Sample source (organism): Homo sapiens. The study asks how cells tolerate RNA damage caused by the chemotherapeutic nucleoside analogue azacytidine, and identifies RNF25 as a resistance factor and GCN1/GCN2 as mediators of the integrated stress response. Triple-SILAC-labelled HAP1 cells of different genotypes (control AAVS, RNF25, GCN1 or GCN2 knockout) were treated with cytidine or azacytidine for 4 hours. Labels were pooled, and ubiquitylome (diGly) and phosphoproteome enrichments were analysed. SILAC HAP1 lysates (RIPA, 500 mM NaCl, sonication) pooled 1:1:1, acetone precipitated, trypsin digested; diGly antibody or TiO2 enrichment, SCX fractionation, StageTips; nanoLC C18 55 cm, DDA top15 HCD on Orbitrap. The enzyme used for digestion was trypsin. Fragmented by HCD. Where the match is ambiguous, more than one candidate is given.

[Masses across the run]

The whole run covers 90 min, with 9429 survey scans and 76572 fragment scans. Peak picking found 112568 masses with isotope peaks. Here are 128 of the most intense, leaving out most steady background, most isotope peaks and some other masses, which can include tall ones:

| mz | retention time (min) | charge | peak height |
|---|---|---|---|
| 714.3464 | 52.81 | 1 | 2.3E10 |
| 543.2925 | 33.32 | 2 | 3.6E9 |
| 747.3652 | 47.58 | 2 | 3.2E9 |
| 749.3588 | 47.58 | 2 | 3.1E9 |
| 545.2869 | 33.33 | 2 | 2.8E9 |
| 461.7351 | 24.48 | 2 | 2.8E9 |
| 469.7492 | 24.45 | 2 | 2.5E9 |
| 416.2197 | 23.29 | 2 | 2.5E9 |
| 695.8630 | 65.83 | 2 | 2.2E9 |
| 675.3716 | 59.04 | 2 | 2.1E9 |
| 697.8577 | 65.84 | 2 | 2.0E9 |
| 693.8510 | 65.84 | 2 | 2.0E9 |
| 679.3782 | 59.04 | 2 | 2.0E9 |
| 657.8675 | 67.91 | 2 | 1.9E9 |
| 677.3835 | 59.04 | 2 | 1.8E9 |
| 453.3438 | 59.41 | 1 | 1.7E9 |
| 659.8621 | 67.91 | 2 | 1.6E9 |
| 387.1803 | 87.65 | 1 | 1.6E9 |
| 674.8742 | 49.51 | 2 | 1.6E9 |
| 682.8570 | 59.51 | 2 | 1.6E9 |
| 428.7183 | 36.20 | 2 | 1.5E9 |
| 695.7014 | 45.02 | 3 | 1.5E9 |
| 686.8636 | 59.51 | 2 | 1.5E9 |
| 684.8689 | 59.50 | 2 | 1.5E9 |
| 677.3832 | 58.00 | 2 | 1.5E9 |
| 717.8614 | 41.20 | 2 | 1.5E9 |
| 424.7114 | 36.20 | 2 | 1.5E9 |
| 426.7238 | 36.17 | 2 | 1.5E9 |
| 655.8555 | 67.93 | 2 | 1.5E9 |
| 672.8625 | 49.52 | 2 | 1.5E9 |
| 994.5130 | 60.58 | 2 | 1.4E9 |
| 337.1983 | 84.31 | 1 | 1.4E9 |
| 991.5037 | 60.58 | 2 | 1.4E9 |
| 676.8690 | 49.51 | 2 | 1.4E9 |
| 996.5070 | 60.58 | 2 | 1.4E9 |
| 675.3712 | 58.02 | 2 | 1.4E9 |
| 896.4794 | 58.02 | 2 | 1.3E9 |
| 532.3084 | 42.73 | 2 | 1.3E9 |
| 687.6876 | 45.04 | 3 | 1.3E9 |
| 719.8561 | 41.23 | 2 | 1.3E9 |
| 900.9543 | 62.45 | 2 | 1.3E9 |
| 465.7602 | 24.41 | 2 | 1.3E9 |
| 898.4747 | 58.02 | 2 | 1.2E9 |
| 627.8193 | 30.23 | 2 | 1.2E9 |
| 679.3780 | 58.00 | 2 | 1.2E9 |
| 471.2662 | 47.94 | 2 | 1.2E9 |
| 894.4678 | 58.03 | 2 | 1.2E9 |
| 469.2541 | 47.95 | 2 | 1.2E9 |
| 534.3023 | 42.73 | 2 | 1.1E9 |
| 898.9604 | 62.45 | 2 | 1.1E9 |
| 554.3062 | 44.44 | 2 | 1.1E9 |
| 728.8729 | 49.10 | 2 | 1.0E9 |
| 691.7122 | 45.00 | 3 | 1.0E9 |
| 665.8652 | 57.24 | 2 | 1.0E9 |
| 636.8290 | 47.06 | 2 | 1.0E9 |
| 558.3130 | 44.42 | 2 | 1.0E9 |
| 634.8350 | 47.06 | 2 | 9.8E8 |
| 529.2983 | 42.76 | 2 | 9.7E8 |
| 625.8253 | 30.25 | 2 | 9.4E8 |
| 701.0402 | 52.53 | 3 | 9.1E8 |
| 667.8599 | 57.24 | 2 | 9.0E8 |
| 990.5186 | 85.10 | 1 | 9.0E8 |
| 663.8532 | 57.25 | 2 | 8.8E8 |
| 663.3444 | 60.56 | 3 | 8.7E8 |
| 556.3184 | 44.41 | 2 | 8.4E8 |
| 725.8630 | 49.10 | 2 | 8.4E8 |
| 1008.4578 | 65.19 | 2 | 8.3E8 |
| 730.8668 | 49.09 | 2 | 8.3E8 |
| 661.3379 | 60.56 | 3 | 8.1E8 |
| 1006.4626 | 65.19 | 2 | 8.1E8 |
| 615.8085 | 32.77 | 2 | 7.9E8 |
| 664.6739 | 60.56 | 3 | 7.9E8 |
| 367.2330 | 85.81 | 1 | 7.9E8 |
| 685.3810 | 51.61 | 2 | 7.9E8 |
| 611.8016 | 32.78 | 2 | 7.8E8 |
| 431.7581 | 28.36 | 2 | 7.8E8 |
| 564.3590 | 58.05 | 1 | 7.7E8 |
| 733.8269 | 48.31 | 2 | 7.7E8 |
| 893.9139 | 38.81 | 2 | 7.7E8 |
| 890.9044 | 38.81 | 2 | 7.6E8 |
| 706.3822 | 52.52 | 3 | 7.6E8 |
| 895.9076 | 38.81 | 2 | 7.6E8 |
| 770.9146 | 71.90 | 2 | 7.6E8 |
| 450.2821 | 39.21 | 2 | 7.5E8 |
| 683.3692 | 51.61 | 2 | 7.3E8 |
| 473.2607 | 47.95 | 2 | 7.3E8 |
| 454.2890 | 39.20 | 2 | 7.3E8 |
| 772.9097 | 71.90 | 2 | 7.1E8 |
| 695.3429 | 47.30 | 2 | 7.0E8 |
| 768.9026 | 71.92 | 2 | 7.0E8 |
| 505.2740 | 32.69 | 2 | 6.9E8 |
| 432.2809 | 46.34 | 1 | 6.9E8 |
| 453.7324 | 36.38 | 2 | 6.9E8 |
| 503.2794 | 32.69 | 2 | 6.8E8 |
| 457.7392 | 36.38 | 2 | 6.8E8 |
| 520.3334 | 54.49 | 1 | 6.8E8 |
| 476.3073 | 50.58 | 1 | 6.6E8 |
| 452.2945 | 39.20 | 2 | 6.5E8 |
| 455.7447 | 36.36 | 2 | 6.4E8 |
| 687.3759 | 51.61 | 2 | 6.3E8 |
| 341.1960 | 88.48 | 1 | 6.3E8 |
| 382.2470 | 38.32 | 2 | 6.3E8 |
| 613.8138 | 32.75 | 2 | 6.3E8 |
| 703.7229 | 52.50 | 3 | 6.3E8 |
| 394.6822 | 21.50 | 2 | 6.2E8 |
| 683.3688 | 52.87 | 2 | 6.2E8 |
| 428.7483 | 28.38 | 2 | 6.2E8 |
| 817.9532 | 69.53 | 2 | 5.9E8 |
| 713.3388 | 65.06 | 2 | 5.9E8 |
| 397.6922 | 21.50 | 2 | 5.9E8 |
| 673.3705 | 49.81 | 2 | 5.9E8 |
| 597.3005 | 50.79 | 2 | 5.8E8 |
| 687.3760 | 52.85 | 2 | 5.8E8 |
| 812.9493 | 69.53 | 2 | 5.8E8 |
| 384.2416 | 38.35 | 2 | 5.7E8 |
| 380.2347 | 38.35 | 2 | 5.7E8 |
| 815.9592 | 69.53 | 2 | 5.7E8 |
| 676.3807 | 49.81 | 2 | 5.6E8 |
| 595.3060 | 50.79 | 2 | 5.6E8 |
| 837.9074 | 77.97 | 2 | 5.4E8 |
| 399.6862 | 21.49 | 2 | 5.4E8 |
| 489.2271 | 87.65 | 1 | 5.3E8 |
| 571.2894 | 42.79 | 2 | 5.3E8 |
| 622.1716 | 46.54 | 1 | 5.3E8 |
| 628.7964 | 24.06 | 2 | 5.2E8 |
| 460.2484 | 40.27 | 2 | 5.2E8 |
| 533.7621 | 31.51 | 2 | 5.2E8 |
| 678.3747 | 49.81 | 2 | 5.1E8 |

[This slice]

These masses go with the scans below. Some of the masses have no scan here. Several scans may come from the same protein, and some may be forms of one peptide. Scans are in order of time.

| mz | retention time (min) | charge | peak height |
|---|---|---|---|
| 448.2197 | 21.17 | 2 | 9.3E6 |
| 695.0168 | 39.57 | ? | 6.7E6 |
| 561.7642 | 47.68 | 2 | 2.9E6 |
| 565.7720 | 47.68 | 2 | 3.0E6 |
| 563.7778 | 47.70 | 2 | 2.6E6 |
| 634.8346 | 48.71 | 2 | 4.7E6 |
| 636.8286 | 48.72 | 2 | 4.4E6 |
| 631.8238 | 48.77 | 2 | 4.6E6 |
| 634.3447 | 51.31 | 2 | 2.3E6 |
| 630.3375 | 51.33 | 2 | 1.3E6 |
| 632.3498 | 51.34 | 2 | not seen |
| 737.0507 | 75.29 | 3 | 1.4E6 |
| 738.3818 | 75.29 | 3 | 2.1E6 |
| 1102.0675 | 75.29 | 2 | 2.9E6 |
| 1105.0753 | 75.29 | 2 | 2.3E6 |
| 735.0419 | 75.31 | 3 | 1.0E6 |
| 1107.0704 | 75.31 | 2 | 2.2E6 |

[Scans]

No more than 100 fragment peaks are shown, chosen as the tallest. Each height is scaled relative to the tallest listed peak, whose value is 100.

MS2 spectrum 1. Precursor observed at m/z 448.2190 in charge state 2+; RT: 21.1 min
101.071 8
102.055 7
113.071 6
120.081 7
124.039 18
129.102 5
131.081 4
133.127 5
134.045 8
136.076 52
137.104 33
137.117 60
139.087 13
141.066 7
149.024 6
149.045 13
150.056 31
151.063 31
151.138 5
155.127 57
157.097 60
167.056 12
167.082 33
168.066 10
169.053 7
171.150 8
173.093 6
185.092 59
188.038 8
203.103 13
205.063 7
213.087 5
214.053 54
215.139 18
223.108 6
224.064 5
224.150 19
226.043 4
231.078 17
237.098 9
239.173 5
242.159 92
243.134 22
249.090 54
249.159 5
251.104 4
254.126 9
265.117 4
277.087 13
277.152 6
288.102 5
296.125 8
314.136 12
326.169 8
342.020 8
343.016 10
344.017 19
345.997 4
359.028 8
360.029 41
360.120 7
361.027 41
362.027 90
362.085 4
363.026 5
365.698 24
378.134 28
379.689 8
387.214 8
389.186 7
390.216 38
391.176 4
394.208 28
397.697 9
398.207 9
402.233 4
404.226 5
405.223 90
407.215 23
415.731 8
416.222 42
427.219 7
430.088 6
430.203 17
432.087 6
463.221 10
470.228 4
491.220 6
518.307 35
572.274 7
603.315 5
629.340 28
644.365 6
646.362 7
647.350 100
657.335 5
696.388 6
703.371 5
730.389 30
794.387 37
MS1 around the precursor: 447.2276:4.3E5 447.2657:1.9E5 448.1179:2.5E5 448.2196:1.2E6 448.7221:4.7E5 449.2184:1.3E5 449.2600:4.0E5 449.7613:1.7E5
Identified fragments: none made
Call: no peptide assigned

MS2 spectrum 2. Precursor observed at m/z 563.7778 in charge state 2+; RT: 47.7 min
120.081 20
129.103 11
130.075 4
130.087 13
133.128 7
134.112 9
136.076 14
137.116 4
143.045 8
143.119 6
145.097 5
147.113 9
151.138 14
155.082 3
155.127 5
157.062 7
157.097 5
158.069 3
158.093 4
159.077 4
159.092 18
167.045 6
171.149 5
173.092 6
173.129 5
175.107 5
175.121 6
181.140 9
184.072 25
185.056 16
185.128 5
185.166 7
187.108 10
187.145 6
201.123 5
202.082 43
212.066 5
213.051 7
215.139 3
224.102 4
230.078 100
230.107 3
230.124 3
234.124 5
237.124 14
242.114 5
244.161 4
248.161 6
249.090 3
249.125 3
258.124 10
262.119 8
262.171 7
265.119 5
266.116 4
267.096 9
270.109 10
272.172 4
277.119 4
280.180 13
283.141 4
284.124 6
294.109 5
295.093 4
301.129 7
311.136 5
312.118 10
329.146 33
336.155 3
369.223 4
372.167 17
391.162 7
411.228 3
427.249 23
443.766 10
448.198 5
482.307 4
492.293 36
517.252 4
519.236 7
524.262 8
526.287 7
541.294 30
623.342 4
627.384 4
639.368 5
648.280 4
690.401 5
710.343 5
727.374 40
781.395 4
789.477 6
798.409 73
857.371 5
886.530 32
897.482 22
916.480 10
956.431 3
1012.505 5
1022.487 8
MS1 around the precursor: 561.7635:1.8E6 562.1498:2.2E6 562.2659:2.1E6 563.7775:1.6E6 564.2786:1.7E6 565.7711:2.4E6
Identified fragments: 151.138 y1 +K[+4.0251], 280.180 y2 +E, 427.249 y3 +F, 541.294 y4 +N, 727.374 y5 +W, 798.409 y6 +A, 897.482 y7 +V, 1012.505 y8 +D, 230.078 b2 +ND, 329.146 b3 +V, 133.128 y1-H2O, 134.112 y1-NH3, 262.171 y2-H2O, 524.262 y4-NH3, 710.343 y5-NH3, 212.066 b2-H2O, 213.051 b2-NH3, 311.136 b3-H2O, 312.118 b3-NH3, 202.082 a2, 234.124 internal NF-CO, 249.125 internal FE-CO, 258.124 internal AW, 262.119 internal NF, 277.119 internal FE, 301.129 internal WN, 372.167 internal AWN, 391.162 internal NFE, 448.198 internal WNF, 519.236 internal AWNF, 120.081 imm. F, 159.092 imm. W
Call: NDVAWNFEK[+4.0251], probability 0.99

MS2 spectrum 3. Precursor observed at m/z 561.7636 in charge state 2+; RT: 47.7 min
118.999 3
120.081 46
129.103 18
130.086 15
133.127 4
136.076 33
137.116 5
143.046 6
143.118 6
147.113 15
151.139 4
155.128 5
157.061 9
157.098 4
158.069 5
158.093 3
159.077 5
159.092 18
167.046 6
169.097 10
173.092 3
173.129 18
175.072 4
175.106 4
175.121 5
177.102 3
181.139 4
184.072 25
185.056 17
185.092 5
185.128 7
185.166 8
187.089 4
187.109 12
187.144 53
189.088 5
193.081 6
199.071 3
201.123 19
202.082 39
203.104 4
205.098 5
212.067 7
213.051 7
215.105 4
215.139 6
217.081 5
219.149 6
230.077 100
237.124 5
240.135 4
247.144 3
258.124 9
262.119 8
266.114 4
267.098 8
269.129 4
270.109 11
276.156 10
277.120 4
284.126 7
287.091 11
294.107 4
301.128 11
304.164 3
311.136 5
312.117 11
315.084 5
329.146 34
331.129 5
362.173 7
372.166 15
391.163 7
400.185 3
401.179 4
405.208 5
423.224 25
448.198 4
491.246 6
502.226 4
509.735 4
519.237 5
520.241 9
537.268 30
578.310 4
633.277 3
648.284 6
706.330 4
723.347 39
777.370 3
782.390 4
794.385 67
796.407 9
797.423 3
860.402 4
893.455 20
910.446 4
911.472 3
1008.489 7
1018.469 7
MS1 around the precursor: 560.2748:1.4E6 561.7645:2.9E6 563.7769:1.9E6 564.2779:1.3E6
Relative to scan 2, this peptide measures about 4.03 Da lighter. The peaks in common include that scan's b2 and b3. Shifted by that mass: that scan's y1 to 147.113, y2 to 276.156, y3 to 423.224, y4 to 537.268, y5 to 723.347.
Identified fragments: 147.113 y1 +K, 276.156 y2 +E, 423.224 y3 +F, 537.268 y4 +N, 723.347 y5 +W, 362.173 y5++, 794.385 y6 +A, 893.455 y7 +V, 1008.489 y8 +D, 230.077 b2 +ND, 329.146 b3 +V, 400.185 b4 +A, 129.103 y1-H2O, 130.086 y1-NH3, 520.241 y4-NH3, 212.067 b2-H2O, 213.051 b2-NH3, 311.136 b3-H2O, 312.117 b3-NH3, 202.082 a2, 187.109 internal DV-CO, 215.105 internal DV, 258.124 internal AW, 262.119 internal NF, 277.120 internal FE, 301.128 internal WN, 372.166 internal AWN, 391.163 internal NFE, 448.198 internal WNF, 519.237 internal AWNF, 120.081 imm. F, 159.092 imm. W
Call: NDVAWNFEK, probability 0.99

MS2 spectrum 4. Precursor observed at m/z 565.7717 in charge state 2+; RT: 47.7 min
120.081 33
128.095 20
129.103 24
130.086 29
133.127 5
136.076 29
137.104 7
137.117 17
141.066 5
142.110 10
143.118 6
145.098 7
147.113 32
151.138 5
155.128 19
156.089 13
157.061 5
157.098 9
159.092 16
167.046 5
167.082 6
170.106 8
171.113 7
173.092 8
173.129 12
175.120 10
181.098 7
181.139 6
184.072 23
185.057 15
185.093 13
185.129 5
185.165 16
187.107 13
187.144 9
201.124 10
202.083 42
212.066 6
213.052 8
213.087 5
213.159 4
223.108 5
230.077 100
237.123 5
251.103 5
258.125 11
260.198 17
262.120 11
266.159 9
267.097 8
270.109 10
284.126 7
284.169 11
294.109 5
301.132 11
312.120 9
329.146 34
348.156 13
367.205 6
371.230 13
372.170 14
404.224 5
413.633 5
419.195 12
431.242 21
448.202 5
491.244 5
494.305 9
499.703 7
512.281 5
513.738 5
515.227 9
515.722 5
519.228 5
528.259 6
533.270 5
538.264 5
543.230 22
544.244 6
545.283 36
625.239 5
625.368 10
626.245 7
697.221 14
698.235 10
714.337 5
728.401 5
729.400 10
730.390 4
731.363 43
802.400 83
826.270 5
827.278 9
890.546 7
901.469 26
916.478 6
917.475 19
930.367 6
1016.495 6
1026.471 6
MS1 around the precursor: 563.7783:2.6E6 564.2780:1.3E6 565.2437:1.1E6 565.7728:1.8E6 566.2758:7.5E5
Relative to scan 3, this peptide measures about 8.02 Da heavier. The peaks in common include that scan's b2 and b3. Moved by the same mass: scan 3's y1 to 155.128, y2 to 284.169, y3 to 431.242, y4 to 545.283, y5 to 731.363.
Identified fragments: 155.128 y1 +K[+8.0142], 284.169 y2 +E, 431.242 y3 +F, 545.283 y4 +N, 731.363 y5 +W, 802.400 y6 +A, 901.469 y7 +V, 1016.495 y8 +D, 230.077 b2 +ND, 329.146 b3 +V, 137.117 y1-H2O, 266.159 y2-H2O, 528.259 y4-NH3, 714.337 y5-NH3, 212.066 b2-H2O, 213.052 b2-NH3, 312.120 b3-NH3, 202.083 a2, 372.170 internal AWN, 448.202 internal WNF, 120.081 imm. F, 159.092 imm. W
Call: NDVAWNFEK[+8.0142], probability 0.99

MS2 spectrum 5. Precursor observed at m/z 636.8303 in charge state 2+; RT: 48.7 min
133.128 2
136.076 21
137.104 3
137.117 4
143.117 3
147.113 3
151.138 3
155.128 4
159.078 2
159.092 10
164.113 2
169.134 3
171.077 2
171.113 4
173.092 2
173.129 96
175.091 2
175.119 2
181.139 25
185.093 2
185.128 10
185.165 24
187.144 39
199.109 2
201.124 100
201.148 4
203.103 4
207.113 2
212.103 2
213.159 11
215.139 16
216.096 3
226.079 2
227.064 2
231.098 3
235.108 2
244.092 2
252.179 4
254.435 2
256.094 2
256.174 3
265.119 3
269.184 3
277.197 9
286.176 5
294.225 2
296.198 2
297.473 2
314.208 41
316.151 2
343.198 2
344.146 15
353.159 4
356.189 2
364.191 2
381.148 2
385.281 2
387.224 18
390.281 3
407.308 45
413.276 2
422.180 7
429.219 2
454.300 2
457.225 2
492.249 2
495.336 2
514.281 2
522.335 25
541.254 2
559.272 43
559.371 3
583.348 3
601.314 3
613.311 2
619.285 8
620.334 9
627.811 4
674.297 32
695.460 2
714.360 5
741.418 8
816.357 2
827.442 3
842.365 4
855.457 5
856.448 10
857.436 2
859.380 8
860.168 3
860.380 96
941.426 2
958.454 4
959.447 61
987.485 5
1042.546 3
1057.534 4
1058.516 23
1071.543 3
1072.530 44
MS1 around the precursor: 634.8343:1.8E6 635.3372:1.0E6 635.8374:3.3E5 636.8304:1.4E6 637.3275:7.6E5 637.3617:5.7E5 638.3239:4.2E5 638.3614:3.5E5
Identified fragments: 185.128 y1 +R[+10.0083], 286.176 y2 +T, 387.224 y3 +T, 559.272 y5 +GD, 674.297 y6 +D, 860.380 y7 +W, 959.447 y8 +V, 1072.530 y9 +I, 201.124 b2 +TV, 314.208 b3 +I, 413.276 b4 +V, 987.485 b9, 842.365 y7-H2O, 422.180 y7-NH3++, 296.198 b3-H2O, 173.129 a2, 385.281 a4, 185.093 internal TT-H2O, 185.165 internal VI-CO, 203.103 internal TT, 213.159 internal VI, 159.092 imm. W
Call: TVIVWDGDTTR[+10.0083], probability 0.99

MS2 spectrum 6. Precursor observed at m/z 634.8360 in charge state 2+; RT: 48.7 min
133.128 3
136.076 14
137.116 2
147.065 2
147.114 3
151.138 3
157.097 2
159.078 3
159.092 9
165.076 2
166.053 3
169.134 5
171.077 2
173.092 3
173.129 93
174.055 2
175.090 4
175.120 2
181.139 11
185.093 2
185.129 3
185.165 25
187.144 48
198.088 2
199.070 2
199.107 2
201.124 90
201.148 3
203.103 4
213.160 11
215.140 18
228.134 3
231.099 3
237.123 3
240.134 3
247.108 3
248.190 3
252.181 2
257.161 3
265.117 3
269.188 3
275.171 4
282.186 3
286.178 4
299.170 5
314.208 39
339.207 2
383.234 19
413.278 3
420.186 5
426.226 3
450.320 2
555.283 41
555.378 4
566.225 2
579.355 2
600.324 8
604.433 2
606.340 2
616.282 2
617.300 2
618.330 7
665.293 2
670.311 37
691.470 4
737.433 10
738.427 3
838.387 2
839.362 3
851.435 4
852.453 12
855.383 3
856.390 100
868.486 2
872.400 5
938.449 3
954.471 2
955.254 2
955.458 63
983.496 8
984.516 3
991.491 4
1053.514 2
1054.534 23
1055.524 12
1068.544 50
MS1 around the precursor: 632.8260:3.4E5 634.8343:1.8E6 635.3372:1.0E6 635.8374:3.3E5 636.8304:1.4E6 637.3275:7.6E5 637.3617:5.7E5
Relative to scan 5, the neutral mass is about 3.99 Da lighter. Recurring here: that scan's b2, b3 and b4. Shifted by that mass: that scan's y1 to 181.139, y2 to 282.186, y3 to 383.234, y5 to 555.283, y6 to 670.311.
Identified fragments: 181.139 y1 +R[+6.0201], 282.186 y2 +T, 383.234 y3 +T, 555.283 y5 +GD, 670.311 y6 +D, 856.390 y7 +W, 955.458 y8 +V, 1068.544 y9 +I, 201.124 b2 +TV, 314.208 b3 +I, 413.278 b4 +V, 839.362 y7-NH3, 420.186 y7-NH3++, 173.129 a2, 185.093 internal TT-H2O, 185.165 internal VI-CO, 203.103 internal TT, 213.160 internal VI, 159.092 imm. W
Call: TVIVWDGDTTR[+6.0201], probability 0.99

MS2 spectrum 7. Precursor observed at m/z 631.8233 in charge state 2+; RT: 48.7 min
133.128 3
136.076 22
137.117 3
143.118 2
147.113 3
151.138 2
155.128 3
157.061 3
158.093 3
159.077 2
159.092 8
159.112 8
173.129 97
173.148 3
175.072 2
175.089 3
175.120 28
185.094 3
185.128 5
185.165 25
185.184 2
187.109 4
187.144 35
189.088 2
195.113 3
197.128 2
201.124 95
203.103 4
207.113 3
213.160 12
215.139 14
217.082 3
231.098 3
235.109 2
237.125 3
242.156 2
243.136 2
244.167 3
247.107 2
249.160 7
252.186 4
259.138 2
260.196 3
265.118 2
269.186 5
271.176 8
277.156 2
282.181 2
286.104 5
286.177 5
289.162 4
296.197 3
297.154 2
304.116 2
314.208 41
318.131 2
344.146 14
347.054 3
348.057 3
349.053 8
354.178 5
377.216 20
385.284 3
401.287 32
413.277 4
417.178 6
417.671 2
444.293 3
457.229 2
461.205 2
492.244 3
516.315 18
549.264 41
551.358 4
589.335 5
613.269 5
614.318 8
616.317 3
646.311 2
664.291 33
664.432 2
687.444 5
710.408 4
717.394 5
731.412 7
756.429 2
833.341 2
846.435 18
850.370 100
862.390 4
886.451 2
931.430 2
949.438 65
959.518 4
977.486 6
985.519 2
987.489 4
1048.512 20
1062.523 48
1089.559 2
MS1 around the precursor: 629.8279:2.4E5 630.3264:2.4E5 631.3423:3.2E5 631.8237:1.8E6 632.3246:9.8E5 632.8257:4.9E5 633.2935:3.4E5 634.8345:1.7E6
Against scan 6, the neutral mass is about 6.03 Da lighter. Recurring here: that scan's b2, b3 and b4. Shifted by that mass: that scan's y1 to 175.120, y3 to 377.216, y5 to 549.264, y6 to 664.291, y7 to 850.370.
Identified fragments: 175.120 y1 +R, 377.216 y3 +TT, 492.244 y4 +D, 549.264 y5 +G, 664.291 y6 +D, 850.370 y7 +W, 949.438 y8 +V, 1062.523 y9 +I, 201.124 b2 +TV, 314.208 b3 +I, 413.277 b4 +V, 987.489 b9, 158.093 y1-NH3, 259.138 y2-NH3, 833.341 y7-NH3, 417.178 y7-NH3++, 931.430 y8-H2O, 296.197 b3-H2O, 173.129 a2, 385.284 a4, 185.094 internal TT-H2O, 185.165 internal VI-CO, 189.088 internal DT-CO, 203.103 internal TT, 213.160 internal VI, 217.082 internal DT, 318.131 internal DTT, 159.092 imm. W
Call: TVIVWDGDTTR, probability 0.99

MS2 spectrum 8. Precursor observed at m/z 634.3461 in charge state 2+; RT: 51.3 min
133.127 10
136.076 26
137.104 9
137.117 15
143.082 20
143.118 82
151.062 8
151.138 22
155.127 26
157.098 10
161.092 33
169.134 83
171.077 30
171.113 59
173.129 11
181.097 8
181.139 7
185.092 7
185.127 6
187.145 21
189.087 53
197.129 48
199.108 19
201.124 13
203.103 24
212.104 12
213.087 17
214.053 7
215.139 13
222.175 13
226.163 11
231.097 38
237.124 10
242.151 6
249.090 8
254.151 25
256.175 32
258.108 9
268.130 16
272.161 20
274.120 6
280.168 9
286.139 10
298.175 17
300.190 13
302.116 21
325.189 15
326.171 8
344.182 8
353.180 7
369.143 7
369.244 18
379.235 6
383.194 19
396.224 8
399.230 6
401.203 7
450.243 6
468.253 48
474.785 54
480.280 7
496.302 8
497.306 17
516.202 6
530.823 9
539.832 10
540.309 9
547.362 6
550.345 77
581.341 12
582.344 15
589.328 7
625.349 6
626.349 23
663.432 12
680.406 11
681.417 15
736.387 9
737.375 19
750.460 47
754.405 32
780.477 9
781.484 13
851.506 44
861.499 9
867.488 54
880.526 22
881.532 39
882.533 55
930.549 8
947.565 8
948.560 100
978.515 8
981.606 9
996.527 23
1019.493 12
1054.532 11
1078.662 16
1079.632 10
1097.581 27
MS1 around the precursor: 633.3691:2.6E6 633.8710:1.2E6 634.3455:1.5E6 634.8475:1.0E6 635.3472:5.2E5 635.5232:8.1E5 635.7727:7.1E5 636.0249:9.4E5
Identified fragments: 155.127 y1 +K[+8.0142], 226.163 y2 +A, 550.345 y5 +PNL, 663.432 y6 +L, 750.460 y7 +S, 851.506 y8 +T, 948.560 y9 +P, 474.785 y9++, 540.309 y10++ +M, 189.087 b2 +ST, 137.117 y1-H2O, 930.549 y9-H2O, 171.077 b2-H2O, 302.116 b3-H2O, 161.092 a2, 268.130 internal PTS-H2O, 280.168 internal SLP-H2O, 286.139 internal PTS, 298.175 internal SLP, 325.189 internal LPN, 396.224 internal PNLA
Call: STMPTSLPNLAK[+8.0142], probability 0.99

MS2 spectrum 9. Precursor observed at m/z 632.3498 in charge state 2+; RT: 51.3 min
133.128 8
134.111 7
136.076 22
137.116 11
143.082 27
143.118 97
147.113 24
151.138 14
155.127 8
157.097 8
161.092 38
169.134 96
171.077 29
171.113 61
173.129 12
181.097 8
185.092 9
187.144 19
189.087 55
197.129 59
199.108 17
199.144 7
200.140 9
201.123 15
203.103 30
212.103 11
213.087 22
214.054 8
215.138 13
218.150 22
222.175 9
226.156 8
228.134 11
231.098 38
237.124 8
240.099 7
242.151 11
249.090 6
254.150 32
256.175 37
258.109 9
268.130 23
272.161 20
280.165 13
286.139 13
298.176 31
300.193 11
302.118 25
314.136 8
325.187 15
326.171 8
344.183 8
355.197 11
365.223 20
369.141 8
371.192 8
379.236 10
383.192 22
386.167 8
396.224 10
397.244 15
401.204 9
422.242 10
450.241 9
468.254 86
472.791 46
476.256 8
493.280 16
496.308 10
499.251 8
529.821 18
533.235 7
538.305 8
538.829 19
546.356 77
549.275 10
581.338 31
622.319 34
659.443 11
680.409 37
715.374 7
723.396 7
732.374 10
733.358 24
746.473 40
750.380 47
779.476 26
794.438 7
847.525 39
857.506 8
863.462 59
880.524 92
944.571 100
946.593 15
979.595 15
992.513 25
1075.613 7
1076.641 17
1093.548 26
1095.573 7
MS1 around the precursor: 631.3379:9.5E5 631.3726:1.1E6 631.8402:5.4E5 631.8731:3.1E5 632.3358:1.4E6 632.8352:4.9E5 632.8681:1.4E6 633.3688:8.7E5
Compared with scan 8, the neutral mass is about 3.99 Da lighter. Recurring here: scan 8's b2. Moved by the same mass: that scan's y1 to 151.138, y2 to 222.175, y5 to 546.356, y6 to 659.443, y7 to 746.473.
Identified fragments: 151.138 y1 +K[+4.0251], 222.175 y2 +A, 546.356 y5 +PNL, 659.443 y6 +L, 746.473 y7 +S, 847.525 y8 +T, 944.571 y9 +P, 472.791 y9++, 1075.613 y10 +M, 538.305 y10++, 189.087 b2 +ST, 133.128 y1-H2O, 134.111 y1-NH3, 365.223 y7-NH3++, 171.077 b2-H2O, 302.118 b3-H2O, 161.092 a2, 268.130 internal PTS-H2O, 280.165 internal SLP-H2O, 286.139 internal PTS, 298.176 internal SLP, 325.187 internal LPN, 396.224 internal PNLA
Call: STMPTSLPNLAK[+4.0251], probability 0.99

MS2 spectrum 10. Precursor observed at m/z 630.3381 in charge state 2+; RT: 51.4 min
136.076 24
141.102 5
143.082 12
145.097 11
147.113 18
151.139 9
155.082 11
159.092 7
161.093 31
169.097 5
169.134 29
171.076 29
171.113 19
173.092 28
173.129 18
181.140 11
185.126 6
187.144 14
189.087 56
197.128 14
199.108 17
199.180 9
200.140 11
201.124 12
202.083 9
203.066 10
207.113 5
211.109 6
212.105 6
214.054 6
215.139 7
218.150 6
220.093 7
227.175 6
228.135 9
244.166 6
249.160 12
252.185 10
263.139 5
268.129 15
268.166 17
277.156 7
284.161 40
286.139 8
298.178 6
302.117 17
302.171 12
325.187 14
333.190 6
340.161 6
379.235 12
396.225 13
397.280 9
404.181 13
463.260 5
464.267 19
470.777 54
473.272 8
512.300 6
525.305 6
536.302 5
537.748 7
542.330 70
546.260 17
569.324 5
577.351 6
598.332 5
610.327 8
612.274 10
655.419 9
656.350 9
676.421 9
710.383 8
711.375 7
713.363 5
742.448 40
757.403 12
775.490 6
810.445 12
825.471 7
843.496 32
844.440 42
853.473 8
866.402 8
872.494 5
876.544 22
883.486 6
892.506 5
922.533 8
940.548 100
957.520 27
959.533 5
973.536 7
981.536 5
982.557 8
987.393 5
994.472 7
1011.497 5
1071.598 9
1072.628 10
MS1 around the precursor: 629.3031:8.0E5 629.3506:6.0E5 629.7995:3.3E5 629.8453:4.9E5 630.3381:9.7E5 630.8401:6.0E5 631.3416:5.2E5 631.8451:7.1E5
Against scan 9, the neutral mass is about 4.02 Da lighter. The peaks in common include that scan's b2. Moved by the same mass: that scan's y1 to 147.113, y2 to 218.150, y5 to 542.330, y6 to 655.419, y7 to 742.448.
Identified fragments: 147.113 y1 +K, 218.150 y2 +A, 542.330 y5 +PNL, 655.419 y6 +L, 742.448 y7 +S, 843.496 y8 +T, 940.548 y9 +P, 470.777 y9++, 1071.598 y10 +M, 536.302 y10++, 189.087 b2 +ST, 200.140 y2-H2O, 201.124 y2-NH3, 525.305 y5-NH3, 922.533 y9-H2O, 171.076 b2-H2O, 302.117 b3-H2O, 161.093 a2, 268.129 internal PTS-H2O, 284.161 internal TSL-H2O, 286.139 internal PTS, 298.178 internal SLP, 302.171 internal TSL, 325.187 internal LPN, 396.225 internal PNLA
Call: STMPTSLPNLAK, probability 0.99

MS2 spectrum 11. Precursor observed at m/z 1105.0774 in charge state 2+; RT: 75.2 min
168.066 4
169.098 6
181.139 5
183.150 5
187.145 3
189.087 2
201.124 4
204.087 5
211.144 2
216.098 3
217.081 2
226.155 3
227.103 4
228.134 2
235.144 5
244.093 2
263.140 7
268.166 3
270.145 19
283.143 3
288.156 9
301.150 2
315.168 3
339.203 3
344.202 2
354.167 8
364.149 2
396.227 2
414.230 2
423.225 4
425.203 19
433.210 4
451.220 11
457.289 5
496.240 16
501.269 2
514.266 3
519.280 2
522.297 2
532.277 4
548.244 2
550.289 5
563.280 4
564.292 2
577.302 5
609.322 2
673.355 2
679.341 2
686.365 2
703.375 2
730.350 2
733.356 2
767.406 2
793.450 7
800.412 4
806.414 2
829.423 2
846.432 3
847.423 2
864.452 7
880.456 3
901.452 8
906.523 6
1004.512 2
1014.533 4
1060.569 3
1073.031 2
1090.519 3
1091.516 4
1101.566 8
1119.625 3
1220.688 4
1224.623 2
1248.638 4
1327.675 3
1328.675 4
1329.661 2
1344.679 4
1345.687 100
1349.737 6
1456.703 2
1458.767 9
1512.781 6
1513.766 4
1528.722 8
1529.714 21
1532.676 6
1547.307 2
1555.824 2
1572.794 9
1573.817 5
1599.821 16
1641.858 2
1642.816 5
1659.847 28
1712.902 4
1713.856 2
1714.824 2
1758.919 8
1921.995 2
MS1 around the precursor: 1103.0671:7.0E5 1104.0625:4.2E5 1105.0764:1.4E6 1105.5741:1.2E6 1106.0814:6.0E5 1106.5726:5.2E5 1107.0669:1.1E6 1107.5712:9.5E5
Identified fragments: 181.139 y1 +R[+6.0201], 344.202 y2 +Y, 457.289 y3 +L, 686.365 y5 +ND, 800.412 y6 +N, 901.452 y7 +T, 1014.533 y8 +L, 1101.566 y9 +S, 1248.638 y10 +F, 1345.687 y11 +P, 673.355 y11++, 1458.767 y12 +L, 1659.847 y14 +SN, 1758.919 y15 +V, 1921.995 y16 +Y, 189.087 b2 +ST, 288.156 b3 +V, 451.220 b4 +Y, 550.289 b5 +V, 864.452 b8 +SNL, 1327.675 y11-H2O, 1328.675 y11-NH3, 1641.858 y14-H2O, 1642.816 y14-NH3, 270.145 b3-H2O, 433.210 b4-H2O, 532.277 b5-H2O, 733.356 b7-H2O, 846.432 b8-H2O, 847.423 b8-NH3, 423.225 a4, 522.297 a5, 183.150 internal LP-CO, 201.124 internal TV, 211.144 internal LP, 216.098 internal TN, 228.134 internal NL, 235.144 internal VY-CO, 263.140 internal VY, 283.143 internal VSN-H2O, 301.150 internal VSN, 315.168 internal SNL
Call: STVYVSNLPFSLTNNDLYR[+6.0201], probability 0.90

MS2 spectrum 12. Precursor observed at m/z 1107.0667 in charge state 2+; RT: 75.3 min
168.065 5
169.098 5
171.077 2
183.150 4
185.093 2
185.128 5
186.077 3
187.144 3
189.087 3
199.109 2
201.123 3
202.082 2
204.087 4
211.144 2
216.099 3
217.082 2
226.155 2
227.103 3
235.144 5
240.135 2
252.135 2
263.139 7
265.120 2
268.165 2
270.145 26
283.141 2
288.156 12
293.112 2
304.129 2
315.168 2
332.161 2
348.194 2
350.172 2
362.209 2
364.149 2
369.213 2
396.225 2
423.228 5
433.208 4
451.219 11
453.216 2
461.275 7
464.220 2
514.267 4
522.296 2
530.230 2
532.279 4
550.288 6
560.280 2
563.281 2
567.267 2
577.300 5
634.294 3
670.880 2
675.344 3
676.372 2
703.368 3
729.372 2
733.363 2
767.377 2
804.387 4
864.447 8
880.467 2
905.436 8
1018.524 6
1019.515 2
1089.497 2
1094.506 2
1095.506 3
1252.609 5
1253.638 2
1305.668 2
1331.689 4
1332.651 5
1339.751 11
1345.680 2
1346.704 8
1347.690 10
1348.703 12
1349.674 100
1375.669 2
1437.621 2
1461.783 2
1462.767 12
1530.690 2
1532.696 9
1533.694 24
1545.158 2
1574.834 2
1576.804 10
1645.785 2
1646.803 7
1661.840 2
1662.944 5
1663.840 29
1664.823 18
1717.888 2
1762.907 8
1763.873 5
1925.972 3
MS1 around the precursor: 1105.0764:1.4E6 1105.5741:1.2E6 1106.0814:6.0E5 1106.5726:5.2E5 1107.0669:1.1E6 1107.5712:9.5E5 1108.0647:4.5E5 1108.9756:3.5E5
Compared with scan 11, this peptide measures about 3.98 Da heavier. Shared peaks include scan 11's b2, b3, b4, b5 and b8. Shifted by that mass: scan 11's y3 to 461.275, y6 to 804.387, y7 to 905.436, y8 to 1018.524, y10 to 1252.609.
Identified fragments: 185.128 y1 +R[+10.0083], 348.194 y2 +Y, 461.275 y3 +L, 804.387 y6 +NND, 905.436 y7 +T, 1018.524 y8 +L, 1252.609 y10 +FS, 1349.674 y11 +P, 675.344 y11++, 1462.767 y12 +L, 1576.804 y13 +N, 1663.840 y14 +S, 1762.907 y15 +V, 1925.972 y16 +Y, 189.087 b2 +ST, 288.156 b3 +V, 451.219 b4 +Y, 550.288 b5 +V, 864.447 b8 +SNL, 1332.651 y11-NH3, 1646.803 y14-NH3, 171.077 b2-H2O, 270.145 b3-H2O, 433.208 b4-H2O, 532.279 b5-H2O, 733.363 b7-H2O, 423.228 a4, 522.296 a5, 183.150 internal LP-CO, 201.123 internal TV, 202.082 internal SN, 211.144 internal LP, 216.099 internal TN, 235.144 internal VY-CO, 263.139 internal VY, 315.168 internal SNL, 332.161 internal PFS, 350.172 internal YVS, 362.209 internal VYV
Call: STVYVSNLPFSLTNNDLYR[+10.0083], probability 0.99

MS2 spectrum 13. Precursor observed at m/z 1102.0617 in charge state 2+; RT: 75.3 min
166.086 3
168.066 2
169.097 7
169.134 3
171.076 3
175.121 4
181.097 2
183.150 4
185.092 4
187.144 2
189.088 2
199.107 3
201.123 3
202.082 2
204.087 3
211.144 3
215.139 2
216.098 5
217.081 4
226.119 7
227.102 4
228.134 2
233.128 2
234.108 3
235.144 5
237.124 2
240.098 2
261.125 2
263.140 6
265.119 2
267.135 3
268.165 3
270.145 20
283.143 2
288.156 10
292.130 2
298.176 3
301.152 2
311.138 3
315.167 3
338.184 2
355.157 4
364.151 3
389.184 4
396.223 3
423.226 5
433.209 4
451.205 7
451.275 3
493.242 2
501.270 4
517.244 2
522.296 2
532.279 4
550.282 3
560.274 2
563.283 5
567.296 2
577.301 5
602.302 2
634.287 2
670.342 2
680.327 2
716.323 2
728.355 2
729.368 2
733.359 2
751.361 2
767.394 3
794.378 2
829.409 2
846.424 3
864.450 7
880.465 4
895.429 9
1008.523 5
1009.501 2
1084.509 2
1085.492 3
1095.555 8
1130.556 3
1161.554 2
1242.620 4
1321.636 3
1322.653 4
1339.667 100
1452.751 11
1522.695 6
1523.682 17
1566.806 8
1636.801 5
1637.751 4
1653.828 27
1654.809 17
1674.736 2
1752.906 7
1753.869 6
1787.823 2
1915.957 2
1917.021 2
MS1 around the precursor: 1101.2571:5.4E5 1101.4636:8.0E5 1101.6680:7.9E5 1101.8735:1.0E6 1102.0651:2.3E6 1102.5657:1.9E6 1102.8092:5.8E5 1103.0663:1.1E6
Compared with scan 11, this peptide measures about 6.03 Da lighter. Shared peaks include scan 11's b2, b3, b5 and b8. Shifted by that mass: that scan's y5 to 680.327, y6 to 794.378, y7 to 895.429, y8 to 1008.523, y9 to 1095.555.
Identified fragments: 175.121 y1 +R, 338.184 y2 +Y, 680.327 y5 +NDL, 794.378 y6 +N, 895.429 y7 +T, 1008.523 y8 +L, 1095.555 y9 +S, 1242.620 y10 +F, 1339.667 y11 +P, 670.342 y11++, 1452.751 y12 +L, 1566.806 y13 +N, 1653.828 y14 +S, 1752.906 y15 +V, 1915.957 y16 +Y, 189.088 b2 +ST, 288.156 b3 +V, 550.282 b5 +YV, 751.361 b7 +SN, 864.450 b8 +L, 1321.636 y11-H2O, 1322.653 y11-NH3, 1636.801 y14-NH3, 171.076 b2-H2O, 270.145 b3-H2O, 433.209 b4-H2O, 532.279 b5-H2O, 733.359 b7-H2O, 846.424 b8-H2O, 522.296 a5, 183.150 internal LP-CO, 187.144 internal LT-CO, 201.123 internal TV, 202.082 internal SN, 211.144 internal LP, 215.139 internal LT, 216.098 internal TN, 228.134 internal NL, 235.144 internal VY-CO, 263.140 internal VY, 283.143 internal VSN-H2O, 301.152 internal VSN, 315.167 internal SNL
Call: STVYVSNLPFSLTNNDLYR, probability 0.99

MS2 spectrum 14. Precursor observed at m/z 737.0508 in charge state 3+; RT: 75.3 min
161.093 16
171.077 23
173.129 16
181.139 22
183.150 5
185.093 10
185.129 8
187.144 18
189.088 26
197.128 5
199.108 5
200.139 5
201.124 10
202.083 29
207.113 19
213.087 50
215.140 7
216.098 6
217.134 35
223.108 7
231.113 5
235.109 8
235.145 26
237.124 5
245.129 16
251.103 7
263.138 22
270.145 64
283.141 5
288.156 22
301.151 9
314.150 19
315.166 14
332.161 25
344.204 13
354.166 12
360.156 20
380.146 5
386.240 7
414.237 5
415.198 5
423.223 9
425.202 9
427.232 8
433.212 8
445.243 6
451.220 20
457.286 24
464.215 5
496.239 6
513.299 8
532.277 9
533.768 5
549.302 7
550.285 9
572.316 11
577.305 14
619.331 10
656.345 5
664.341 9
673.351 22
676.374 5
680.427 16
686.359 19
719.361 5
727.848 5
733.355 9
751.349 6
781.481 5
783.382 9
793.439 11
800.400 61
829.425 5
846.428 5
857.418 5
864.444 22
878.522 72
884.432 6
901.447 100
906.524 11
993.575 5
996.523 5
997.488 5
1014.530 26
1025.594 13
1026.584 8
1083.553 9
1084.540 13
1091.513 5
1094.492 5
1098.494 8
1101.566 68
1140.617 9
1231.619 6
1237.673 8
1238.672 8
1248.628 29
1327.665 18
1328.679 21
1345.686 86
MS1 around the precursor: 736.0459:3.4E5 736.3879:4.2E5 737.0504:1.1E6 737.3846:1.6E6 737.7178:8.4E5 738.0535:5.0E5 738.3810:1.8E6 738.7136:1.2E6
Same neutral mass as scan 11, at another charge and at about the same time. Recurring here: that scan's y5, y6, y7, y8, y9, y10, y11 and y11++.
Identified fragments: 181.139 y1 +R[+6.0201], 344.204 y2 +Y, 457.286 y3 +L, 572.316 y4 +D, 686.359 y5 +N, 800.400 y6 +N, 901.447 y7 +T, 1014.530 y8 +L, 1101.566 y9 +S, 1248.628 y10 +F, 1345.686 y11 +P, 673.351 y11++, 189.088 b2 +ST, 288.156 b3 +V, 451.220 b4 +Y, 550.285 b5 +V, 864.444 b8 +SNL, 783.382 y6-NH3, 884.432 y7-NH3, 996.523 y8-H2O, 1083.553 y9-H2O, 1084.540 y9-NH3, 1231.619 y10-NH3, 1327.665 y11-H2O, 664.341 y11-H2O++, 171.077 b2-H2O, 270.145 b3-H2O, 433.212 b4-H2O, 532.277 b5-H2O, 733.355 b7-H2O, 846.428 b8-H2O, 161.093 a2, 423.223 a4, 173.129 internal TV-CO, 187.144 internal LT-CO, 197.128 internal LT-H2O, 201.124 internal TV, 202.083 internal SN, 207.113 internal FS-CO, 215.140 internal LT, 216.098 internal TN, 217.134 internal PF-CO, 235.109 internal FS, 235.145 internal VY-CO, 245.129 internal PF, 263.138 internal VY, 283.141 internal VSN-H2O, 301.151 internal VSN, 314.150 internal PFS-H2O, 315.166 internal SNL, 332.161 internal PFS, 414.237 internal VSNL, 445.243 internal LPFS, 464.215 internal YVSN, 1328.679 y11-H2O isotope
Call: STVYVSNLPFSLTNNDLYR[+6.0201], probability 0.99

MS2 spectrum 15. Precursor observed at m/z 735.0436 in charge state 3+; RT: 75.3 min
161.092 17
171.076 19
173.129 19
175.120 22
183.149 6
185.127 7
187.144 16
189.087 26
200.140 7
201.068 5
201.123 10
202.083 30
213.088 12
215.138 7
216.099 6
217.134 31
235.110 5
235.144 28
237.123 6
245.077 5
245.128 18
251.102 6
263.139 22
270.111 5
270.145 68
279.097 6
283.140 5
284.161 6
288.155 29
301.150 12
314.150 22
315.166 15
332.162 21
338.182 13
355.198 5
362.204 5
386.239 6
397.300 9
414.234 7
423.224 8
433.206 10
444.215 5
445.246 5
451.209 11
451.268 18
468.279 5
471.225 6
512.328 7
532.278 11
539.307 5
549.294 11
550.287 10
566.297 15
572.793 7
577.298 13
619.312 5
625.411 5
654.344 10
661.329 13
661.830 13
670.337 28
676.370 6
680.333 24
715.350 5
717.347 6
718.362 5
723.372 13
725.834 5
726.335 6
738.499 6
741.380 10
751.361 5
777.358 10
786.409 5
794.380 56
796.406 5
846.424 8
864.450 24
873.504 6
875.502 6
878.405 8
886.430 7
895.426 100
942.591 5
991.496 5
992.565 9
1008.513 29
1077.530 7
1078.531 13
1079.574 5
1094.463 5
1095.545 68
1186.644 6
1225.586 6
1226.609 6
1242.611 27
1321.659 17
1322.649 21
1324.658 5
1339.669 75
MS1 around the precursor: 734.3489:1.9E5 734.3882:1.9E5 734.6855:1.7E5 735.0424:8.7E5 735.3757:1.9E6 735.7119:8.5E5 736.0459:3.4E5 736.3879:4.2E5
Same neutral mass as scan 13, in a different charge state and at about the same time. The peaks in common include that scan's y5, y6, y7, y8, y9, y10, y11 and y11++.
Identified fragments: 175.120 y1 +R, 338.182 y2 +Y, 451.268 y3 +L, 566.297 y4 +D, 680.333 y5 +N, 794.380 y6 +N, 895.426 y7 +T, 1008.513 y8 +L, 1095.545 y9 +S, 1242.611 y10 +F, 1339.669 y11 +P, 670.337 y11++, 189.087 b2 +ST, 288.155 b3 +V, 550.287 b5 +YV, 751.361 b7 +SN, 864.450 b8 +L, 332.162 y5-NH3++, 777.358 y6-NH3, 878.405 y7-NH3, 1077.530 y9-H2O, 1225.586 y10-NH3, 1321.659 y11-H2O, 1322.649 y11-NH3, 661.329 y11-H2O++, 718.362 y12-NH3++, 171.076 b2-H2O, 270.145 b3-H2O, 433.206 b4-H2O, 532.278 b5-H2O, 619.312 b6-H2O, 161.092 a2, 723.372 a7, 173.129 internal TV-CO, 187.144 internal LT-CO, 201.123 internal TV, 202.083 internal SN, 215.138 internal LT, 216.099 internal TN, 217.134 internal PF-CO, 235.110 internal FS, 235.144 internal VY-CO, 245.128 internal PF, 263.139 internal VY, 283.140 internal VSN-H2O, 301.150 internal VSN, 315.166 internal SNL, 414.234 internal VSNL, 445.246 internal LPFS, 661.830 y11-H2O++ isotope
Call: STVYVSNLPFSLTNNDLYR, probability 0.99

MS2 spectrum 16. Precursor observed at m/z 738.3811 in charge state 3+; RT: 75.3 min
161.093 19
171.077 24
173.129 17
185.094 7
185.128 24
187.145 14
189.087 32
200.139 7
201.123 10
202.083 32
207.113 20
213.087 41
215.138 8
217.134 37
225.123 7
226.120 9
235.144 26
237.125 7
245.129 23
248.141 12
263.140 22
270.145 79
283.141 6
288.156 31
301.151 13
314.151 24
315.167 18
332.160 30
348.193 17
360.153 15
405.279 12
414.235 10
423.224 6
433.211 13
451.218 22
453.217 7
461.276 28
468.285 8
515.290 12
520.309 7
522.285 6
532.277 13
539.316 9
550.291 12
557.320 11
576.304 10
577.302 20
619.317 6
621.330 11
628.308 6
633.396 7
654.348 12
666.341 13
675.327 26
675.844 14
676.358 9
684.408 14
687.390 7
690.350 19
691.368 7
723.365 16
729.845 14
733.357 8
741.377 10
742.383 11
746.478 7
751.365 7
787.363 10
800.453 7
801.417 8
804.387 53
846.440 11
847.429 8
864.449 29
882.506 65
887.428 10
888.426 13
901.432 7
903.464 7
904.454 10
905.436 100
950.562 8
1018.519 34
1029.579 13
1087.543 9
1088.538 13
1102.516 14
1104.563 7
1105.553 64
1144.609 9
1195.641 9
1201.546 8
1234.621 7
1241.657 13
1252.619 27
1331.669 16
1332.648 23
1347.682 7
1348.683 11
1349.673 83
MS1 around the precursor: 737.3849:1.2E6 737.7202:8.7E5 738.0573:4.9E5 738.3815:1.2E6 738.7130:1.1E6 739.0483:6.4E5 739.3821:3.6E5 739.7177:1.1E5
Same neutral mass as scan 12, at another charge and at about the same time. Shared peaks include scan 12's y1, y2, y3, y6, y7, y8, y10 and y11.
Identified fragments: 185.128 y1 +R[+10.0083], 348.193 y2 +Y, 461.276 y3 +L, 576.304 y4 +D, 690.350 y5 +N, 804.387 y6 +N, 905.436 y7 +T, 453.217 y7++, 1018.519 y8 +L, 1105.553 y9 +S, 1252.619 y10 +F, 1349.673 y11 +P, 189.087 b2 +ST, 288.156 b3 +V, 451.218 b4 +Y, 550.291 b5 +V, 751.365 b7 +SN, 864.449 b8 +L, 787.363 y6-NH3, 887.428 y7-H2O, 1087.543 y9-H2O, 1088.538 y9-NH3, 1234.621 y10-H2O, 1331.669 y11-H2O, 1332.648 y11-NH3, 666.341 y11-H2O++, 723.365 y12-NH3++, 171.077 b2-H2O, 270.145 b3-H2O, 433.211 b4-H2O, 532.277 b5-H2O, 619.317 b6-H2O, 733.357 b7-H2O, 846.440 b8-H2O, 847.429 b8-NH3, 161.093 a2, 423.224 a4, 173.129 internal TV-CO, 187.145 internal LT-CO, 201.123 internal TV, 202.083 internal SN, 215.138 internal LT, 217.134 internal PF-CO, 235.144 internal VY-CO, 245.129 internal PF, 263.140 internal VY, 283.141 internal VSN-H2O, 301.151 internal VSN, 314.151 internal PFS-H2O, 315.167 internal SNL, 332.160 internal PFS, 414.235 internal VSNL
Call: STVYVSNLPFSLTNNDLYR[+10.0083], probability 0.99

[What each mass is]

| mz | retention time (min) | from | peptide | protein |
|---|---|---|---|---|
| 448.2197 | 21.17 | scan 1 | unassigned | - |
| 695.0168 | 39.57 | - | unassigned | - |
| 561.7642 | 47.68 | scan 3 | NDVAWNFEK | GPX1 |
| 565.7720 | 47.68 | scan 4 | NDVAWNFEK[+8.0142] | GPX1 |
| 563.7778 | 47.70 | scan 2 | NDVAWNFEK[+4.0251] | GPX1 |
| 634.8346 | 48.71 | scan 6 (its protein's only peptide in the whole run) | TVIVWDGDTTR[+6.0201] | WDR41 (rests on one peptide) |
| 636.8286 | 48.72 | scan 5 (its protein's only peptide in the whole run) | TVIVWDGDTTR[+10.0083] | WDR41 (rests on one peptide) |
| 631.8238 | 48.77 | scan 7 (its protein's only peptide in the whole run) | TVIVWDGDTTR | WDR41 (rests on one peptide) |
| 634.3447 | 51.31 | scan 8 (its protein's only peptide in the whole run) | STMPTSLPNLAK[+8.0142] | NOTCH2 (rests on one peptide) |
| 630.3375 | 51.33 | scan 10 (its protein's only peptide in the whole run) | STMPTSLPNLAK | NOTCH2 (rests on one peptide) |
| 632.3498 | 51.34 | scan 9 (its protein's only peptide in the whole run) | STMPTSLPNLAK[+4.0251] | NOTCH2 (rests on one peptide) |
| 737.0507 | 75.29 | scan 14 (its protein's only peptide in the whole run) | STVYVSNLPFSLTNNDLYR[+6.0201] | ZCRB1 (rests on one peptide) |
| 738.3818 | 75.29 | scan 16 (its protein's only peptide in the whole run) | STVYVSNLPFSLTNNDLYR[+10.0083] | ZCRB1 (rests on one peptide) |
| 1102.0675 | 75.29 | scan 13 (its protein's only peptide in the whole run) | STVYVSNLPFSLTNNDLYR | ZCRB1 (rests on one peptide) |
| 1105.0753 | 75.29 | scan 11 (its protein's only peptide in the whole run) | STVYVSNLPFSLTNNDLYR[+6.0201] | ZCRB1 (rests on one peptide) |
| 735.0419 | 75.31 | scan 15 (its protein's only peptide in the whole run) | STVYVSNLPFSLTNNDLYR | ZCRB1 (rests on one peptide) |
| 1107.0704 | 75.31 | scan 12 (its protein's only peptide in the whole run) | STVYVSNLPFSLTNNDLYR[+10.0083] | ZCRB1 (rests on one peptide) |